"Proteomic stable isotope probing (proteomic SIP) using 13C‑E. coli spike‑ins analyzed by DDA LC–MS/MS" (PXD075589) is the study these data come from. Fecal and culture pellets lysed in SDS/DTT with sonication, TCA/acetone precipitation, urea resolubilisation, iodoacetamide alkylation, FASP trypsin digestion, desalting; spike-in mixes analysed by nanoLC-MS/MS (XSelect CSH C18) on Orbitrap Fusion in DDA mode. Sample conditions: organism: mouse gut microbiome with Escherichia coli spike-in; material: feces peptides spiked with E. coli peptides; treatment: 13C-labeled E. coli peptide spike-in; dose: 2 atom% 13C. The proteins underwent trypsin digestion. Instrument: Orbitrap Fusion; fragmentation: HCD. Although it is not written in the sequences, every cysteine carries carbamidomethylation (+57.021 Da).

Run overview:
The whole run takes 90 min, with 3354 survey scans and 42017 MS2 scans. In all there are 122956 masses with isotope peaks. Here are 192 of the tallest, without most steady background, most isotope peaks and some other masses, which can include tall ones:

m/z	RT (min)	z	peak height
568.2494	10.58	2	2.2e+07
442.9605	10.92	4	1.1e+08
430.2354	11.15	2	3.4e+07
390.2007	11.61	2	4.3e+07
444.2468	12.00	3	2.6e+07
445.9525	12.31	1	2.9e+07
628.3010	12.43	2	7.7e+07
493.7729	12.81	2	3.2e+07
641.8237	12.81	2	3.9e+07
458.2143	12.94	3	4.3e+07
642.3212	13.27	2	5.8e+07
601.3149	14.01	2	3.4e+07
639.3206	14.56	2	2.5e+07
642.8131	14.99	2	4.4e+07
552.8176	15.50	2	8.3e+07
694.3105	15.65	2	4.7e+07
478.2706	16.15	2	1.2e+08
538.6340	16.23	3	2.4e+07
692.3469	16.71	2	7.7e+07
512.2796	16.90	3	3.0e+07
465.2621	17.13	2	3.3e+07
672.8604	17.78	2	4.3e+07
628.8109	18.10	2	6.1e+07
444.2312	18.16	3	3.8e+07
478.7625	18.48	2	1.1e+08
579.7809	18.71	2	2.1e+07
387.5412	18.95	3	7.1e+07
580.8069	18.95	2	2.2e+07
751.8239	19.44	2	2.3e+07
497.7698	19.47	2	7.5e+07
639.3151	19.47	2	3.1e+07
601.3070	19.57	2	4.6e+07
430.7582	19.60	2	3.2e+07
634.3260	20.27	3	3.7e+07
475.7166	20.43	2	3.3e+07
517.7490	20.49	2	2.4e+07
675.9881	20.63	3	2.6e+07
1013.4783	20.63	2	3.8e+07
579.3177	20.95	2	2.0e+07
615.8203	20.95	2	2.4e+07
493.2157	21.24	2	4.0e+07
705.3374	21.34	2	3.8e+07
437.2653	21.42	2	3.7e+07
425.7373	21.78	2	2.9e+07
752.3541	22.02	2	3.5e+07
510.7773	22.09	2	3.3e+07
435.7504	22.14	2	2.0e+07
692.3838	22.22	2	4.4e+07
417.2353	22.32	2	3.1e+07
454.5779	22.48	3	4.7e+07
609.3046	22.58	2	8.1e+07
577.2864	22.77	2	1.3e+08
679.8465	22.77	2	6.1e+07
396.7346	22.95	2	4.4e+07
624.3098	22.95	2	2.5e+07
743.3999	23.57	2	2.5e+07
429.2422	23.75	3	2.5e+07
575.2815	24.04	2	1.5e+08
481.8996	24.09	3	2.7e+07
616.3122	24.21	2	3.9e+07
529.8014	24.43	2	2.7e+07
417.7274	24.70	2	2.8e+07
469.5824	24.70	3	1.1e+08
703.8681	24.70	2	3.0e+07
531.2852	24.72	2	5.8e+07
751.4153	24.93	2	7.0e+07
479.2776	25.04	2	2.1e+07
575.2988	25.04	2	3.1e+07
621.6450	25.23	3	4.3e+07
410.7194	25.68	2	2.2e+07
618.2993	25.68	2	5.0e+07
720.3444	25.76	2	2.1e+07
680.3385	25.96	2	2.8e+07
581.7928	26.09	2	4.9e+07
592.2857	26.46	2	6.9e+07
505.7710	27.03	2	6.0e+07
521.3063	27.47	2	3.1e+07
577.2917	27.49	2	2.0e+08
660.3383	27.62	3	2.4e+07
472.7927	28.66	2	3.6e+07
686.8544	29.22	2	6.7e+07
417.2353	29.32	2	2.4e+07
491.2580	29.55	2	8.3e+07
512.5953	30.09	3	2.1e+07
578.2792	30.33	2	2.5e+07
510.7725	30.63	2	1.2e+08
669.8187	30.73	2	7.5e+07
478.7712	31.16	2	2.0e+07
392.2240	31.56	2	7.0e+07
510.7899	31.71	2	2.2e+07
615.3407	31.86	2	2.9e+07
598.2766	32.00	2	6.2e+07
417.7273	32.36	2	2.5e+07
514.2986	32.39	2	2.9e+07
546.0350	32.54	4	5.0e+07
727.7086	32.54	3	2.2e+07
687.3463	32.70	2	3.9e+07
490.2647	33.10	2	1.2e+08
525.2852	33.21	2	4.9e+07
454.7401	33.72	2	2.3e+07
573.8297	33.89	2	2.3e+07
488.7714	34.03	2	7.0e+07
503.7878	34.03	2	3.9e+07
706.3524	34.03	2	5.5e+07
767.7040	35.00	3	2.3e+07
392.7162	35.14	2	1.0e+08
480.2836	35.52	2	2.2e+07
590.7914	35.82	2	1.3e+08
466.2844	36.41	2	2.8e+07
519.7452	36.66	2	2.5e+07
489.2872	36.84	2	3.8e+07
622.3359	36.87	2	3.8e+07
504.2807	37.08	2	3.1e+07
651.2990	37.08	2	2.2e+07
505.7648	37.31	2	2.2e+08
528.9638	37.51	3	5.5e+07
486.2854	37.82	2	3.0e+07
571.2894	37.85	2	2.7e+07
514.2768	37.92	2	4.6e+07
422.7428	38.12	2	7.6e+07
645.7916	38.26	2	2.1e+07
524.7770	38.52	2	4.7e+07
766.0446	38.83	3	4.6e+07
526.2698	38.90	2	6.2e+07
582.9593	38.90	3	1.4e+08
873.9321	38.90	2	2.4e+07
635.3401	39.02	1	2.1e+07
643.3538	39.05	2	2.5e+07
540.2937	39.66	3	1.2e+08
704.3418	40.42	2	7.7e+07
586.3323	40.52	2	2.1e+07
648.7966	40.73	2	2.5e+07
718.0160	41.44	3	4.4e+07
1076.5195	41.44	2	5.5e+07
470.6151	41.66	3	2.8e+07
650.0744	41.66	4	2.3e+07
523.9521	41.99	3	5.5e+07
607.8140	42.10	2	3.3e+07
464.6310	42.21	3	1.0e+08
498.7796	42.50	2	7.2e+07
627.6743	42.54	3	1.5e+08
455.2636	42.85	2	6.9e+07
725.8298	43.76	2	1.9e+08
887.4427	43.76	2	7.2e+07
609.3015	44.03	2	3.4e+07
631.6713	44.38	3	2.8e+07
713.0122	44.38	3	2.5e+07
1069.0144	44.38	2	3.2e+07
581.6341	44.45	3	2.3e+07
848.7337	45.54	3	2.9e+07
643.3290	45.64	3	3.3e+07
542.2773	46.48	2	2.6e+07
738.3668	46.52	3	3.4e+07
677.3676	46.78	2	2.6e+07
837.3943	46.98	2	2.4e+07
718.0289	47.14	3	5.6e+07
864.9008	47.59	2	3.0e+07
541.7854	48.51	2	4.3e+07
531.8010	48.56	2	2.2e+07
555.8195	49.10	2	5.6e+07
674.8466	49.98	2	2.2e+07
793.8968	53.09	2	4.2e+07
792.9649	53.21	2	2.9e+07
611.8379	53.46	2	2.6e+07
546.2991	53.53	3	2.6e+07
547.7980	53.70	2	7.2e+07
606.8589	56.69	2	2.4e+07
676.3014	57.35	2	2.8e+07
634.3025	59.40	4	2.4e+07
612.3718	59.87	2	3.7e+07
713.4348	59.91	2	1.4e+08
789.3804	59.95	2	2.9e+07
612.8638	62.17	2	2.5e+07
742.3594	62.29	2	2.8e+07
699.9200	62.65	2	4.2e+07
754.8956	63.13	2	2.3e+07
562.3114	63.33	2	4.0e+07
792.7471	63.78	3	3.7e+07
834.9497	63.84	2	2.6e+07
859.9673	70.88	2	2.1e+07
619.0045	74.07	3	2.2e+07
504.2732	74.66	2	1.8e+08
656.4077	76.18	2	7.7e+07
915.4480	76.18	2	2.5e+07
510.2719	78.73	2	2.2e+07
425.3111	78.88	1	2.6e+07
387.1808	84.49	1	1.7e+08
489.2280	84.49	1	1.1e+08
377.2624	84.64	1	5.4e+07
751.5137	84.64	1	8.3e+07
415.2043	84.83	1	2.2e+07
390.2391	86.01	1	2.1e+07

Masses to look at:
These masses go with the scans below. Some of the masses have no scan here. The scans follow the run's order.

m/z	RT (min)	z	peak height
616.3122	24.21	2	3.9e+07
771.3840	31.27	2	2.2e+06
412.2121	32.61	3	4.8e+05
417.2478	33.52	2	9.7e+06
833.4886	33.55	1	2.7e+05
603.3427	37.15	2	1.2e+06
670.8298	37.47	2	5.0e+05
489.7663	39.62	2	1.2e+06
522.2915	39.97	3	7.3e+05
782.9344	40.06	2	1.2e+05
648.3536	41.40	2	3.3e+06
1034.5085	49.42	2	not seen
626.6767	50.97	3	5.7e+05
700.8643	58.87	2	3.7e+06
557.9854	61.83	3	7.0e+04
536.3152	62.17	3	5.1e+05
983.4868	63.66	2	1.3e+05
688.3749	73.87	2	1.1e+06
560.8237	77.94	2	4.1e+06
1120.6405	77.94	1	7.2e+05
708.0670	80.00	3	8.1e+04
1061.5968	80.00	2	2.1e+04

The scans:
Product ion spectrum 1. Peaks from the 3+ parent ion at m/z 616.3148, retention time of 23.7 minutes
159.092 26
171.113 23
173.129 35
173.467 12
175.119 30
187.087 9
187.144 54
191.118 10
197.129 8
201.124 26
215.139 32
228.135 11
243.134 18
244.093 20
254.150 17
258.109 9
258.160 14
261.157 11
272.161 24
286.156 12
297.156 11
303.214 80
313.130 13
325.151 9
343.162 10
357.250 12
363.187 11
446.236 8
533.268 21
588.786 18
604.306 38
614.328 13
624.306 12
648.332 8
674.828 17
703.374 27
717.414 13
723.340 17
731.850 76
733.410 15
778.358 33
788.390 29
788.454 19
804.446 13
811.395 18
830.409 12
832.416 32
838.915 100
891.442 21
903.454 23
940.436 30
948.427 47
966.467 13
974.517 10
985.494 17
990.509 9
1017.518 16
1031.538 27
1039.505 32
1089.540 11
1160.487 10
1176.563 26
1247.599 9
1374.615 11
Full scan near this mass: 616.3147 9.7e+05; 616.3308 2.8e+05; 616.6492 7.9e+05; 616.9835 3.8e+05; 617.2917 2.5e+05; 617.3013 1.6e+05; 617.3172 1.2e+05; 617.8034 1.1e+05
Best hit: GITINTAHVEYQ[Deamidated]TDKR, probability 0.95
Annotated peaks:
838.915  y14++
303.214  y2
731.850  y12++
187.144  internal IT-CO
215.139  internal IT
1039.505  y8
175.119  y1
940.436  y7
788.390  y13++
1176.563  y9
272.161  b3
171.113  b2
588.786  y9++
811.395  y6
254.150  b3-H2O
723.340  y12-NH3++
674.828  y11++
830.409  y14-NH3++
624.306  y10++
228.135  internal IN
1247.599  y10
648.332  y5
197.129  internal IT-H2O

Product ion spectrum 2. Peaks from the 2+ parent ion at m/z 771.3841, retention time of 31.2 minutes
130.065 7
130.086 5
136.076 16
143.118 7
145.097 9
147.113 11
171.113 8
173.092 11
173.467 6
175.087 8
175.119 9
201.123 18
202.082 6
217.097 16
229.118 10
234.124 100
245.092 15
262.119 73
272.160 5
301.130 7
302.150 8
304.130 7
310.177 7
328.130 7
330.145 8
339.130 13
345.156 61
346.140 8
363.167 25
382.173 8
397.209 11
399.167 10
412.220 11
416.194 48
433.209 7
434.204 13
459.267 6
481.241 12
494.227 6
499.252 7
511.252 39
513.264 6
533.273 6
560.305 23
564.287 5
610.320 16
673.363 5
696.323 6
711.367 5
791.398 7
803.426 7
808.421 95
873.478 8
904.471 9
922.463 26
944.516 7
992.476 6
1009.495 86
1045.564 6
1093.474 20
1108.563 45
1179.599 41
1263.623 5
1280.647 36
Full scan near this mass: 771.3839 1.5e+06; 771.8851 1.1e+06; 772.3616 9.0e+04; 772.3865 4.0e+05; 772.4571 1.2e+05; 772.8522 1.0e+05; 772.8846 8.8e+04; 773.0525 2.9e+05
Best hit: NFTAVSNPTVNSYK, probability 0.99
Annotated peaks:
234.124  a2
808.421  y7
1009.495  y9
262.119  b2
345.156  b3-H2O
416.194  b4-H2O
1108.563  y10
1179.599  y11
511.252  y4
1280.647  y12
922.463  y8
363.167  b3
201.123  internal TV
136.076  immonium Y
610.320  y5
245.092  b2-NH3
434.204  b4
397.209  y3
173.092  internal TA
412.220  internal NPTV
147.113  y1
145.097  internal TA-CO
171.113  internal AV
346.140  b3-NH3
143.118  internal AV-CO
310.177  y2
791.398  y7-NH3
499.252  internal PTVNS
533.273  b5
202.082  internal SN
494.227  y4-NH3
992.476  y9-NH3
130.086  y1-NH3
711.367  y6
1263.623  y12-NH3
272.160  internal TAV

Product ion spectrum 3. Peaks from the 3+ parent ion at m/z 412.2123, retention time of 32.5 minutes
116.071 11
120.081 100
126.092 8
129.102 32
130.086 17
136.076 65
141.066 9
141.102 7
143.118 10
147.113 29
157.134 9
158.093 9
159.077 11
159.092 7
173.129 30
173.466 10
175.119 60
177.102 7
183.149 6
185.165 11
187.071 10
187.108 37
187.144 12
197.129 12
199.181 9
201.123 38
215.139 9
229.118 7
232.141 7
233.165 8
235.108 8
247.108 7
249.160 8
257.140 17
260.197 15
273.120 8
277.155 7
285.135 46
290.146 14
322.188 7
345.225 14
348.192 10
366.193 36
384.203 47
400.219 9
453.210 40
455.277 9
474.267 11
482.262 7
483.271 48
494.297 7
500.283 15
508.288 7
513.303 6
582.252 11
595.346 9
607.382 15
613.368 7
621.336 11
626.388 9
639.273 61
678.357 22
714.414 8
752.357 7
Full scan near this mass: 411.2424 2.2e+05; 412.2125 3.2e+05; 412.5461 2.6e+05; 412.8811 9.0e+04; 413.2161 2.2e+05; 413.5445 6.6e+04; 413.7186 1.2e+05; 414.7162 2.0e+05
Best hit: HFVVLGEYDR, probability 0.99
Annotated peaks:
120.081  immonium F
136.076  immonium Y
639.273  y5
175.119  y1
483.271  b4
384.203  b3
285.135  b2
453.210  y3
366.193  b3-H2O
257.140  a2
290.146  y2
159.077  internal GE-CO
582.252  y4
187.071  internal GE
158.093  y1-NH3
455.277  a4
273.120  y2-NH3
752.357  y6

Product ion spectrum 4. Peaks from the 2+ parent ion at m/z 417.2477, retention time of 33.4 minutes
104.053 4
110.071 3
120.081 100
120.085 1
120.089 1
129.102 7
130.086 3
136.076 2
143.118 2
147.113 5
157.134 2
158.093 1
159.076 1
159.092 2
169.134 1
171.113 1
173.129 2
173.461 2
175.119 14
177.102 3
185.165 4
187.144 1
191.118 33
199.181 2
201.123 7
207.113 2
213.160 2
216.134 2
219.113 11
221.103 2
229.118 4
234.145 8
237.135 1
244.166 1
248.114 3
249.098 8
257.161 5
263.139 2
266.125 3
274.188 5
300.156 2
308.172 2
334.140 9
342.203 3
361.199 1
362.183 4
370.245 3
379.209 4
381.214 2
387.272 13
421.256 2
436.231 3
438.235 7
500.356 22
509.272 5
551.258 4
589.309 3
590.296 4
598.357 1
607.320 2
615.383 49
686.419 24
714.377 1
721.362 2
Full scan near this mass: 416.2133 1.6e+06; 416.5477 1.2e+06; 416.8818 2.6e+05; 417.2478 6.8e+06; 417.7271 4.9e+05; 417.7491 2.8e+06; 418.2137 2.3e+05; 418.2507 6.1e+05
Best hit: FADIIVR, probability 0.99
Annotated peaks:
120.081  immonium F
615.383  y5
191.118  a2
686.419  y6
500.356  y4
175.119  y1
387.272  y3
219.113  b2
334.140  b3
201.123  internal DI-CO
257.161  y2-NH3
274.188  y2
185.165  internal IV-CO
229.118  internal DI
342.203  internal DII
370.245  y3-NH3
300.156  internal ADI
213.160  internal IV
158.093  y1-NH3
598.357  y5-NH3

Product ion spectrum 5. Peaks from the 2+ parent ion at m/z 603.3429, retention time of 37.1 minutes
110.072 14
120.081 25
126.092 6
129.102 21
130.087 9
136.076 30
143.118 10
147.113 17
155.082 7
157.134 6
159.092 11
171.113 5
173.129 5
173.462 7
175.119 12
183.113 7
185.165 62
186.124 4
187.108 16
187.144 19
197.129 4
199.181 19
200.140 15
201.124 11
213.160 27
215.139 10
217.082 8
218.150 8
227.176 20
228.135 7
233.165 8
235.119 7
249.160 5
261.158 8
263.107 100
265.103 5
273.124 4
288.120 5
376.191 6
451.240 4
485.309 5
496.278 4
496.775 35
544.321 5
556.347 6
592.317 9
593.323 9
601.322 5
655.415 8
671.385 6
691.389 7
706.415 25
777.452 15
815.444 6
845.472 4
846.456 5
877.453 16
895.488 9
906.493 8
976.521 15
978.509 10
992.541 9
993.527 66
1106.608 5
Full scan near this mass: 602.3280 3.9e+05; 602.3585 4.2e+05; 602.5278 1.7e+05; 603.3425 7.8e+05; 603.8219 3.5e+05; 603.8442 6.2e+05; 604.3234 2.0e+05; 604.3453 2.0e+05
Best hit: VLSEAPISYVK, probability 0.99
Annotated peaks:
993.527  y9
185.165  a2
136.076  immonium Y
213.160  b2
706.415  y6
129.102  y1-H2O
147.113  y1
777.452  y7
130.087  y1-NH3
906.493  y8
288.120  internal SEA
1106.608  y10
496.278  y4
Probable second peptide in the scan: QVVGEFAANIR [z=2] - y1 175.119, b2 228.135, y5 544.321, y6 691.389, y8 877.453, y9 976.521

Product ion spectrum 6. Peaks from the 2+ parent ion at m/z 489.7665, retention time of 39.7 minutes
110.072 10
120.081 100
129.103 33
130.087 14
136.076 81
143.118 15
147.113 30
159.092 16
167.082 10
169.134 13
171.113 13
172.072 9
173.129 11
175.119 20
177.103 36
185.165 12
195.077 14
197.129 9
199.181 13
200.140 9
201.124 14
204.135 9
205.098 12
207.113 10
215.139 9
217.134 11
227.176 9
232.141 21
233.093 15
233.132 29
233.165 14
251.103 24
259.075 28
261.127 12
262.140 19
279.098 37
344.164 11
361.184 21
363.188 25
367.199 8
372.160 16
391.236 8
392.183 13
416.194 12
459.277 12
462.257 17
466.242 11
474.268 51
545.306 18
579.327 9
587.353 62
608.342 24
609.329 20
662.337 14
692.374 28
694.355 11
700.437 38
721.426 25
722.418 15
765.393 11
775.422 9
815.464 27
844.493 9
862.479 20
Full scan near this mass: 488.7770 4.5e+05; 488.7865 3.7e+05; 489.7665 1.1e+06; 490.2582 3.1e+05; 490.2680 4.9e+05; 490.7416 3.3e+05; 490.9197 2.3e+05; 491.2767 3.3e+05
Best hit: YDILLEGR, probability 0.99
Annotated peaks:
136.076  immonium Y
587.353  y5
474.268  y4
700.437  y6
279.098  b2
815.464  y7
251.103  a2
361.184  y3
232.141  y2
175.119  y1
392.183  b3

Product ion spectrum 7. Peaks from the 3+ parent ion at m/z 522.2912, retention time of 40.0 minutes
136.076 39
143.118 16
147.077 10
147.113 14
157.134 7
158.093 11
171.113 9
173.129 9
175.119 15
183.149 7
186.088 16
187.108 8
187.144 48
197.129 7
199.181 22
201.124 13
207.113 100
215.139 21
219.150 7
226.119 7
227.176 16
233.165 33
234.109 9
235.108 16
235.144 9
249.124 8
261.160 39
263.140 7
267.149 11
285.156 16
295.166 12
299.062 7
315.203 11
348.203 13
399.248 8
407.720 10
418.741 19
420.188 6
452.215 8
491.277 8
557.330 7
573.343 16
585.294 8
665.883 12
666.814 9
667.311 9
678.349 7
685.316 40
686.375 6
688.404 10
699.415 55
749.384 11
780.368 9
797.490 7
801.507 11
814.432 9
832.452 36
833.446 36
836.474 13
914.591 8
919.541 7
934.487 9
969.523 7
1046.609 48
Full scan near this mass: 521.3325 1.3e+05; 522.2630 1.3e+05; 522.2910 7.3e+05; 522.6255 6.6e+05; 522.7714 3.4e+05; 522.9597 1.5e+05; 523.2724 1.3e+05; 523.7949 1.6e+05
Best hit: SFNAVPLHPNTVLR, probability 0.90
Annotated peaks:
207.113  a2
699.415  y6
1046.609  y9
418.741  y7++
285.156  internal NAV
235.108  b2
573.343  y10++
175.119  y1
836.474  y7
348.203  internal PLH
665.883  y12++
158.093  y1-NH3
420.188  b4

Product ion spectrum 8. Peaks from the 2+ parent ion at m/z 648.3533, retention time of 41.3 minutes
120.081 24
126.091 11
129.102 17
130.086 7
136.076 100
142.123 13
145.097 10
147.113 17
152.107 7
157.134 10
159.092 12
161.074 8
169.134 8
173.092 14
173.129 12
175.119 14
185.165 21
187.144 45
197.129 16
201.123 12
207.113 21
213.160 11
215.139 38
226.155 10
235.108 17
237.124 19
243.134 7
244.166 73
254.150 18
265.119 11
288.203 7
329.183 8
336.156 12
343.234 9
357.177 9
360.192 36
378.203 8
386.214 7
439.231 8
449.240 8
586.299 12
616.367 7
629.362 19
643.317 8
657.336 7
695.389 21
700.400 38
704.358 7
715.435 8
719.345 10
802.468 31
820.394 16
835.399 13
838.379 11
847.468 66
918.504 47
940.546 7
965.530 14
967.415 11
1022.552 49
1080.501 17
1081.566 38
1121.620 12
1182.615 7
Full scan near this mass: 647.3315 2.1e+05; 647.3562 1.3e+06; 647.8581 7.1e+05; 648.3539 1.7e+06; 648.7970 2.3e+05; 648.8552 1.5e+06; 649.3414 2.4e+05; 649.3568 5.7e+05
Best hit: LTYAFANATVPK, probability 0.99
Annotated peaks:
136.076  immonium Y
244.166  y2
847.468  y8
918.504  y9
187.144  a2
700.400  y7
1081.566  y10
215.139  b2
360.192  b3-H2O
120.081  immonium F
207.113  internal YA-CO
237.124  internal TY-CO
629.362  y6
235.108  internal YA
147.113  y1
129.102  y1-H2O
197.129  b2-H2O
173.092  internal AT
835.399  b8-NH3
173.129  internal TV-CO
201.123  internal TV
336.156  internal TYA
265.119  internal TY
226.155  y2-H2O
145.097  internal AT-CO
343.234  y3
449.240  b4
378.203  b3
130.086  y1-NH3
1182.615  y11

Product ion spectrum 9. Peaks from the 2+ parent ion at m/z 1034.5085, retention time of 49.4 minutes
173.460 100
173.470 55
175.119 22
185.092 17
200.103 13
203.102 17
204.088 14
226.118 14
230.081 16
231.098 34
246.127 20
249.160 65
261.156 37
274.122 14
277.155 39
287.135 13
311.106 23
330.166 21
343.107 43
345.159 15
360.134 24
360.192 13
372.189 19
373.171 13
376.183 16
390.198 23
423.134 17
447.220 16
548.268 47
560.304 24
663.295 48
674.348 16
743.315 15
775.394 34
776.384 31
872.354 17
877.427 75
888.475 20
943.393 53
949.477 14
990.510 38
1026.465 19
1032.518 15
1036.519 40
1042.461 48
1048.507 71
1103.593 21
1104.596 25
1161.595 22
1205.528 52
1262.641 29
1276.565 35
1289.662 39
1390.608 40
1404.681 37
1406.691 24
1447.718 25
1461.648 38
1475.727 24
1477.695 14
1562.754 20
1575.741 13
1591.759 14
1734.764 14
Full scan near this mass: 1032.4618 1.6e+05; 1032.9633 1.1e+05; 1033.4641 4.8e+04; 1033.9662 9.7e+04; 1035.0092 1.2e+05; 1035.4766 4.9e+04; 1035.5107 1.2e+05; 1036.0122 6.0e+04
Best hit: LYTTNADGELITIDTADNK, probability 0.99
Annotated peaks:
877.427  y8
249.160  a2
663.295  y6
548.268  y5
277.155  b2
1289.662  y12
990.510  y9
261.156  y2
1404.681  y13
776.384  y7
1104.596  y10 iso1
1475.727  y14
1103.593  y10
330.166  internal TID
447.220  y4
376.183  y3
287.135  internal TNA
360.192  b3-H2O

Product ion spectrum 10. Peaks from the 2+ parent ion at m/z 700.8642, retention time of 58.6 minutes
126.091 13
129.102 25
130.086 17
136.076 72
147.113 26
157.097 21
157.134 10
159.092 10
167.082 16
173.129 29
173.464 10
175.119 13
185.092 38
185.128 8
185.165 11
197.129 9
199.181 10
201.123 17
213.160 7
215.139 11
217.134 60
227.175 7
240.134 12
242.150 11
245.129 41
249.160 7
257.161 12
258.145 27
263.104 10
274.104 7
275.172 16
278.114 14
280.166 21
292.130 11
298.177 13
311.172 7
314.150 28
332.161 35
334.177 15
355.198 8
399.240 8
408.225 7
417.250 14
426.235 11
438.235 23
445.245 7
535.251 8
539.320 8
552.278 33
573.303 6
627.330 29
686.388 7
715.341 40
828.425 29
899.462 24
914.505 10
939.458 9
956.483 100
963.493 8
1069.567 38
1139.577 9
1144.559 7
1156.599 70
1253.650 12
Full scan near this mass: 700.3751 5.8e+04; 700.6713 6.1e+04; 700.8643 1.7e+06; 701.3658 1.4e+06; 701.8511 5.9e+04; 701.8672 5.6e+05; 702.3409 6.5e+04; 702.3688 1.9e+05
Best hit: FPSLGALYNYQK, probability 0.99
Annotated peaks:
956.483  y8
136.076  immonium Y
1156.599  y10
217.134  a2
245.129  b2
715.341  y5
1069.567  y9
185.092  internal PS
332.161  b3
552.278  y4
627.330  y11++
173.129  internal SL-CO
828.425  y6
314.150  b3-H2O
258.145  y2-NH3
147.113  y1
129.102  y1-H2O
899.462  y7
438.235  y3
280.166  internal PSL-H2O
157.097  internal PS-CO
130.086  y1-NH3
201.123  internal SL
275.172  y2
167.082  internal PS-H2O
417.250  a4
278.114  internal YN
298.177  internal PSL
257.161  y2-H2O
1253.650  y11
426.235  internal PSLGA
242.150  internal LGA
292.130  internal YQ
157.134  internal AL-CO
939.458  y8-NH3
1139.577  y10-NH3
355.198  internal PSLG
963.493  b9
539.320  internal PSLGAL
535.251  y4-NH3
185.128  internal AL
686.388  b7
445.245  b4
573.303  b6

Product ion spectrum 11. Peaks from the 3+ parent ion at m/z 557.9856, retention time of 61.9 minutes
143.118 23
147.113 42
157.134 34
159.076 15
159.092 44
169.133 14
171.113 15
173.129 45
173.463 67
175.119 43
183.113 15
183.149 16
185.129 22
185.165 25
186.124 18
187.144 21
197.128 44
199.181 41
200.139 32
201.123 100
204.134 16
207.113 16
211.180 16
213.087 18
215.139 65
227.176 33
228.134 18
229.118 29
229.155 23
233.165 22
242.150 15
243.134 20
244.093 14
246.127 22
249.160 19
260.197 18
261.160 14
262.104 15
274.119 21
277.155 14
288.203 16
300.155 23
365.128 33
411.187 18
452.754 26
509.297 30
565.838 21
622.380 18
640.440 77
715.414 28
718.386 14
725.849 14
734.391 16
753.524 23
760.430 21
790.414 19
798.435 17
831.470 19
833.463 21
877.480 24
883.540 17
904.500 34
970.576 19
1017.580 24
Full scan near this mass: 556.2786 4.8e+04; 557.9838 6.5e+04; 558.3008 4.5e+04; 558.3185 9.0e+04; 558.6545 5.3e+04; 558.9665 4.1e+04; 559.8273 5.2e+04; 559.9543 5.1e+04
Best hit: EIADILLAVNRPYGK, probability 0.99
Annotated peaks:
215.139  a2
147.113  y1
904.500  y8
509.297  y9++
715.414  y13++
452.754  y8++
1017.580  y9
300.155  internal IAD
833.463  y7
565.838  y10++
243.134  b2
186.124  y2-H2O
411.187  b4-H2O
622.380  y11++
204.134  y2
734.391  y6

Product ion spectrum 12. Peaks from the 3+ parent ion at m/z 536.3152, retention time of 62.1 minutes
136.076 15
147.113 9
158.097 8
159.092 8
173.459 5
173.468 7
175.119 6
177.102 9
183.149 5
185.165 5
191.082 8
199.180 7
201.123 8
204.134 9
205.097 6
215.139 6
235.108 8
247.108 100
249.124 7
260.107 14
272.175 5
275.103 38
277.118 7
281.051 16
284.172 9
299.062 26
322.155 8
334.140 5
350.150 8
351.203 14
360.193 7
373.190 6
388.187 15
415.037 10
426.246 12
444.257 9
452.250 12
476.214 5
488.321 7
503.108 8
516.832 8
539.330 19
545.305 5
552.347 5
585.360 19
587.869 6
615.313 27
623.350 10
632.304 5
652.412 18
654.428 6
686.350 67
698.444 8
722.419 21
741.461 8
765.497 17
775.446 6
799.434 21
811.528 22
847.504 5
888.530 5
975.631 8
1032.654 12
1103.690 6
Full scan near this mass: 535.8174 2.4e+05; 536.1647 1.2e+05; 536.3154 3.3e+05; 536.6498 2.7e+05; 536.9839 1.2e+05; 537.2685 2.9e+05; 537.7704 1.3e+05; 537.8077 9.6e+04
Best hit: VGFEAAGPILIIAAHK, probability 0.99
Annotated peaks:
539.330  y5
652.412  y6
765.497  y7
1032.654  y10
426.246  y4
147.113  y1
284.172  y2
516.832  y10++
975.631  y9
488.321  y9++
587.869  y12++
1103.690  y11
632.304  b7
552.347  y11++

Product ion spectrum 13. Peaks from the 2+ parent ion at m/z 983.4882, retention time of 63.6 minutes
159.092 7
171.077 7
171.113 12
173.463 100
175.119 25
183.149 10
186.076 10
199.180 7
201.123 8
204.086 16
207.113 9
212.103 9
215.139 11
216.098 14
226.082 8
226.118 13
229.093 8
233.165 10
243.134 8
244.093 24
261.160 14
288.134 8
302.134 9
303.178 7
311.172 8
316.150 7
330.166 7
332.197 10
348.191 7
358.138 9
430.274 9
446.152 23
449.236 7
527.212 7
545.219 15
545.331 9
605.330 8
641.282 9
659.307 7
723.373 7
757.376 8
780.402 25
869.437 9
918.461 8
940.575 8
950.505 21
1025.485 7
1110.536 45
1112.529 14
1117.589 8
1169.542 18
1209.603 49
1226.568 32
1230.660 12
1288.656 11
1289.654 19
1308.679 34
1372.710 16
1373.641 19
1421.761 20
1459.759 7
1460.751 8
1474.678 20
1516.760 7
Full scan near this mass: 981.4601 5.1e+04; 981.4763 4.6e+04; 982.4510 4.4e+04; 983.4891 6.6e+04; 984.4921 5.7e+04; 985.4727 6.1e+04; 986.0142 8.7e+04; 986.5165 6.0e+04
Best hit: NESDVLVVCGIGGSYLGAR, probability 0.99
Annotated peaks:
1209.603  y12
1110.536  y11
1308.679  y13
1226.568  b12-NH3
175.119  y1
780.402  y8
244.093  b2
446.152  b4
950.505  y10
1421.761  y14
1169.542  b11-NH3
545.219  b5
216.098  a2
171.113  internal GI
641.282  b6-NH3
302.134  internal SDV
226.082  b2-H2O
757.376  b7
527.212  b5-H2O
723.373  y7
303.178  y3

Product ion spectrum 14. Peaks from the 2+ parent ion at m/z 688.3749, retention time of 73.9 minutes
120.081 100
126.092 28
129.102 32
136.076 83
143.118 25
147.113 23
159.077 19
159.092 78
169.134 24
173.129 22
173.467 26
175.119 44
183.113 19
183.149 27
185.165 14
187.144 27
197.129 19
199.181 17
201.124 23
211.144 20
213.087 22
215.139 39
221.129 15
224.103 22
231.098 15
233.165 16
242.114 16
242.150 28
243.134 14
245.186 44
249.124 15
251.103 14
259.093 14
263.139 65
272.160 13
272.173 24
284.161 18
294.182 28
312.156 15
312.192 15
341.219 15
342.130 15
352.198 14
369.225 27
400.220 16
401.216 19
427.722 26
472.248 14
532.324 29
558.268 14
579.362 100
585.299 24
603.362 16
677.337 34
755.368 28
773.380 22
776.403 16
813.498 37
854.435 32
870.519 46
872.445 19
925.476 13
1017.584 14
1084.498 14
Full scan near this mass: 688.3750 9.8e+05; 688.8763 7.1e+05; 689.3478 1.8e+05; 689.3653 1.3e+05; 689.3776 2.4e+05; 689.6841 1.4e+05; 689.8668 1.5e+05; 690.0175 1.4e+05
Best hit: SALQNATSVASTLL, probability 0.90
Annotated peaks:
245.186  y2
854.435  b9-H2O
755.368  b8-H2O
585.299  b6
773.380  b8
872.445  b9
159.077  b2
400.220  b4
272.160  b3
925.476  b10-H2O

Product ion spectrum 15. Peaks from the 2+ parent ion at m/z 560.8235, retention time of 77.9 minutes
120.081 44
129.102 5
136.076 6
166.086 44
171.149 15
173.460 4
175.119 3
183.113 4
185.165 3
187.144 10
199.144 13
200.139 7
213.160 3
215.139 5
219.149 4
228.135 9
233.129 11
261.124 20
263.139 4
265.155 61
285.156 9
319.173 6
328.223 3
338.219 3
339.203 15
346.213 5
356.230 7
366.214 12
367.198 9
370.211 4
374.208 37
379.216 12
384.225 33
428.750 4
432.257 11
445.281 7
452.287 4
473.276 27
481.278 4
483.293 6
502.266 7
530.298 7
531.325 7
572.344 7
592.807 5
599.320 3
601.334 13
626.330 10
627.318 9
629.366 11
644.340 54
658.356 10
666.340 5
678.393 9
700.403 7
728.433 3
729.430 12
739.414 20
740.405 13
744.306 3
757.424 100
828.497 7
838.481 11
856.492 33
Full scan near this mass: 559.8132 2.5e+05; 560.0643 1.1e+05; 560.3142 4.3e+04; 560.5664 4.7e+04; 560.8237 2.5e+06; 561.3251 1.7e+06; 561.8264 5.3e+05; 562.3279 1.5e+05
Best hit: QVGVPYIVVF, probability 0.99
Annotated peaks:
757.424  b7
265.155  y2
644.340  b6
120.081  immonium F
166.086  y1
374.208  internal PYI
856.492  b8
384.225  b4
473.276  internal VPYI
261.124  internal PY
739.414  b7-H2O
171.149  internal VV-CO
740.405  b7-NH3
199.144  internal VV
729.430  a7
366.214  b4-H2O
838.481  b8-H2O
233.129  internal PY-CO
626.330  b6-H2O
228.135  b2
367.198  b4-NH3
285.156  b3
627.318  b6-NH3
356.230  a4
572.344  internal PYIVV
828.497  a8
200.139  a2
136.076  immonium Y
346.213  y3-H2O
481.278  b5
213.160  internal IV
185.165  internal IV-CO

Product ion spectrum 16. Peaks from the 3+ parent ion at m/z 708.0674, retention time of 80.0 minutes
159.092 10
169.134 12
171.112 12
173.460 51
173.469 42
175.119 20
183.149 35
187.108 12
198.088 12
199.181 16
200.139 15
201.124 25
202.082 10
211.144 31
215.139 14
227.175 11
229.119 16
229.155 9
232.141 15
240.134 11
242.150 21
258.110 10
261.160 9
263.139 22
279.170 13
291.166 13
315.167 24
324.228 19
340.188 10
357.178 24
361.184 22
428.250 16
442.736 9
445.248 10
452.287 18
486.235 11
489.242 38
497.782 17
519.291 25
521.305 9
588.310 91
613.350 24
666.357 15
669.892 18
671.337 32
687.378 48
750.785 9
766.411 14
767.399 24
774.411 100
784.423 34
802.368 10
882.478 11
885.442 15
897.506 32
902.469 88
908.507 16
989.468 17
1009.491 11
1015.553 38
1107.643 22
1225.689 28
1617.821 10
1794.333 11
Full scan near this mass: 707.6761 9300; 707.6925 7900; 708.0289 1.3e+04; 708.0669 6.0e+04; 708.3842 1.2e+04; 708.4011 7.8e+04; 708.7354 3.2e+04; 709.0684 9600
Best hit: ISNIQDILPLLQSVVQEGR, probability 0.99
Annotated peaks:
774.411  y7
588.310  y5
902.469  y8
687.378  y6
1015.553  y9
489.242  y4
183.149  internal LP-CO
784.423  b7
897.506  b8
671.337  b6
211.144  internal LP
1225.689  y11
201.124  b2
357.178  internal IQD
315.167  b3
767.399  b7-NH3
613.350  y11++
361.184  y3
1107.643  b10
242.150  internal IQ
175.119  y1
324.228  internal ILP
452.287  internal PLLQ
669.892  y12++
428.250  b4
199.181  internal IL-CO
229.119  internal DI
885.442  y8-NH3
232.141  y2
766.411  b7-H2O
187.108  internal SV
227.175  internal IL
258.110  internal QE
202.082  internal SN
442.736  y8-H2O++

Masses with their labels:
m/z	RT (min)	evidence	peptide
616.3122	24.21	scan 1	GITINTAHVEYQ[Deamidated]TDKR
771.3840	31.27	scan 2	NFTAVSNPTVNSYK
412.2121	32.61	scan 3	HFVVLGEYDR
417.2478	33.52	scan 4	FADIIVR
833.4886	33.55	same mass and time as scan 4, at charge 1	FADIIVR
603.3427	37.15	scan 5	VLSEAPISYVK
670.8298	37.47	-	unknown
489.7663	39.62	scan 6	YDILLEGR
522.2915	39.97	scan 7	SFNAVPLHPNTVLR
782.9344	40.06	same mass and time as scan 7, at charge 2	SFNAVPLHPNTVLR
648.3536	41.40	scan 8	LTYAFANATVPK
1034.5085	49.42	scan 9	LYTTNADGELITIDTADNK
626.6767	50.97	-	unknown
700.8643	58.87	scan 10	FPSLGALYNYQK
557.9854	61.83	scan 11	EIADILLAVNRPYGK
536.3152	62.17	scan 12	VGFEAAGPILIIAAHK
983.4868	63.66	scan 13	NESDVLVVCGIGGSYLGAR
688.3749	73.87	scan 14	SALQNATSVASTLL
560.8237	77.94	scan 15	QVGVPYIVVF
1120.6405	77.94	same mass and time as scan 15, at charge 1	QVGVPYIVVF
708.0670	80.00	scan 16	ISNIQDILPLLQSVVQEGR
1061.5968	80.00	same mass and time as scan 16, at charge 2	ISNIQDILPLLQSVVQEGR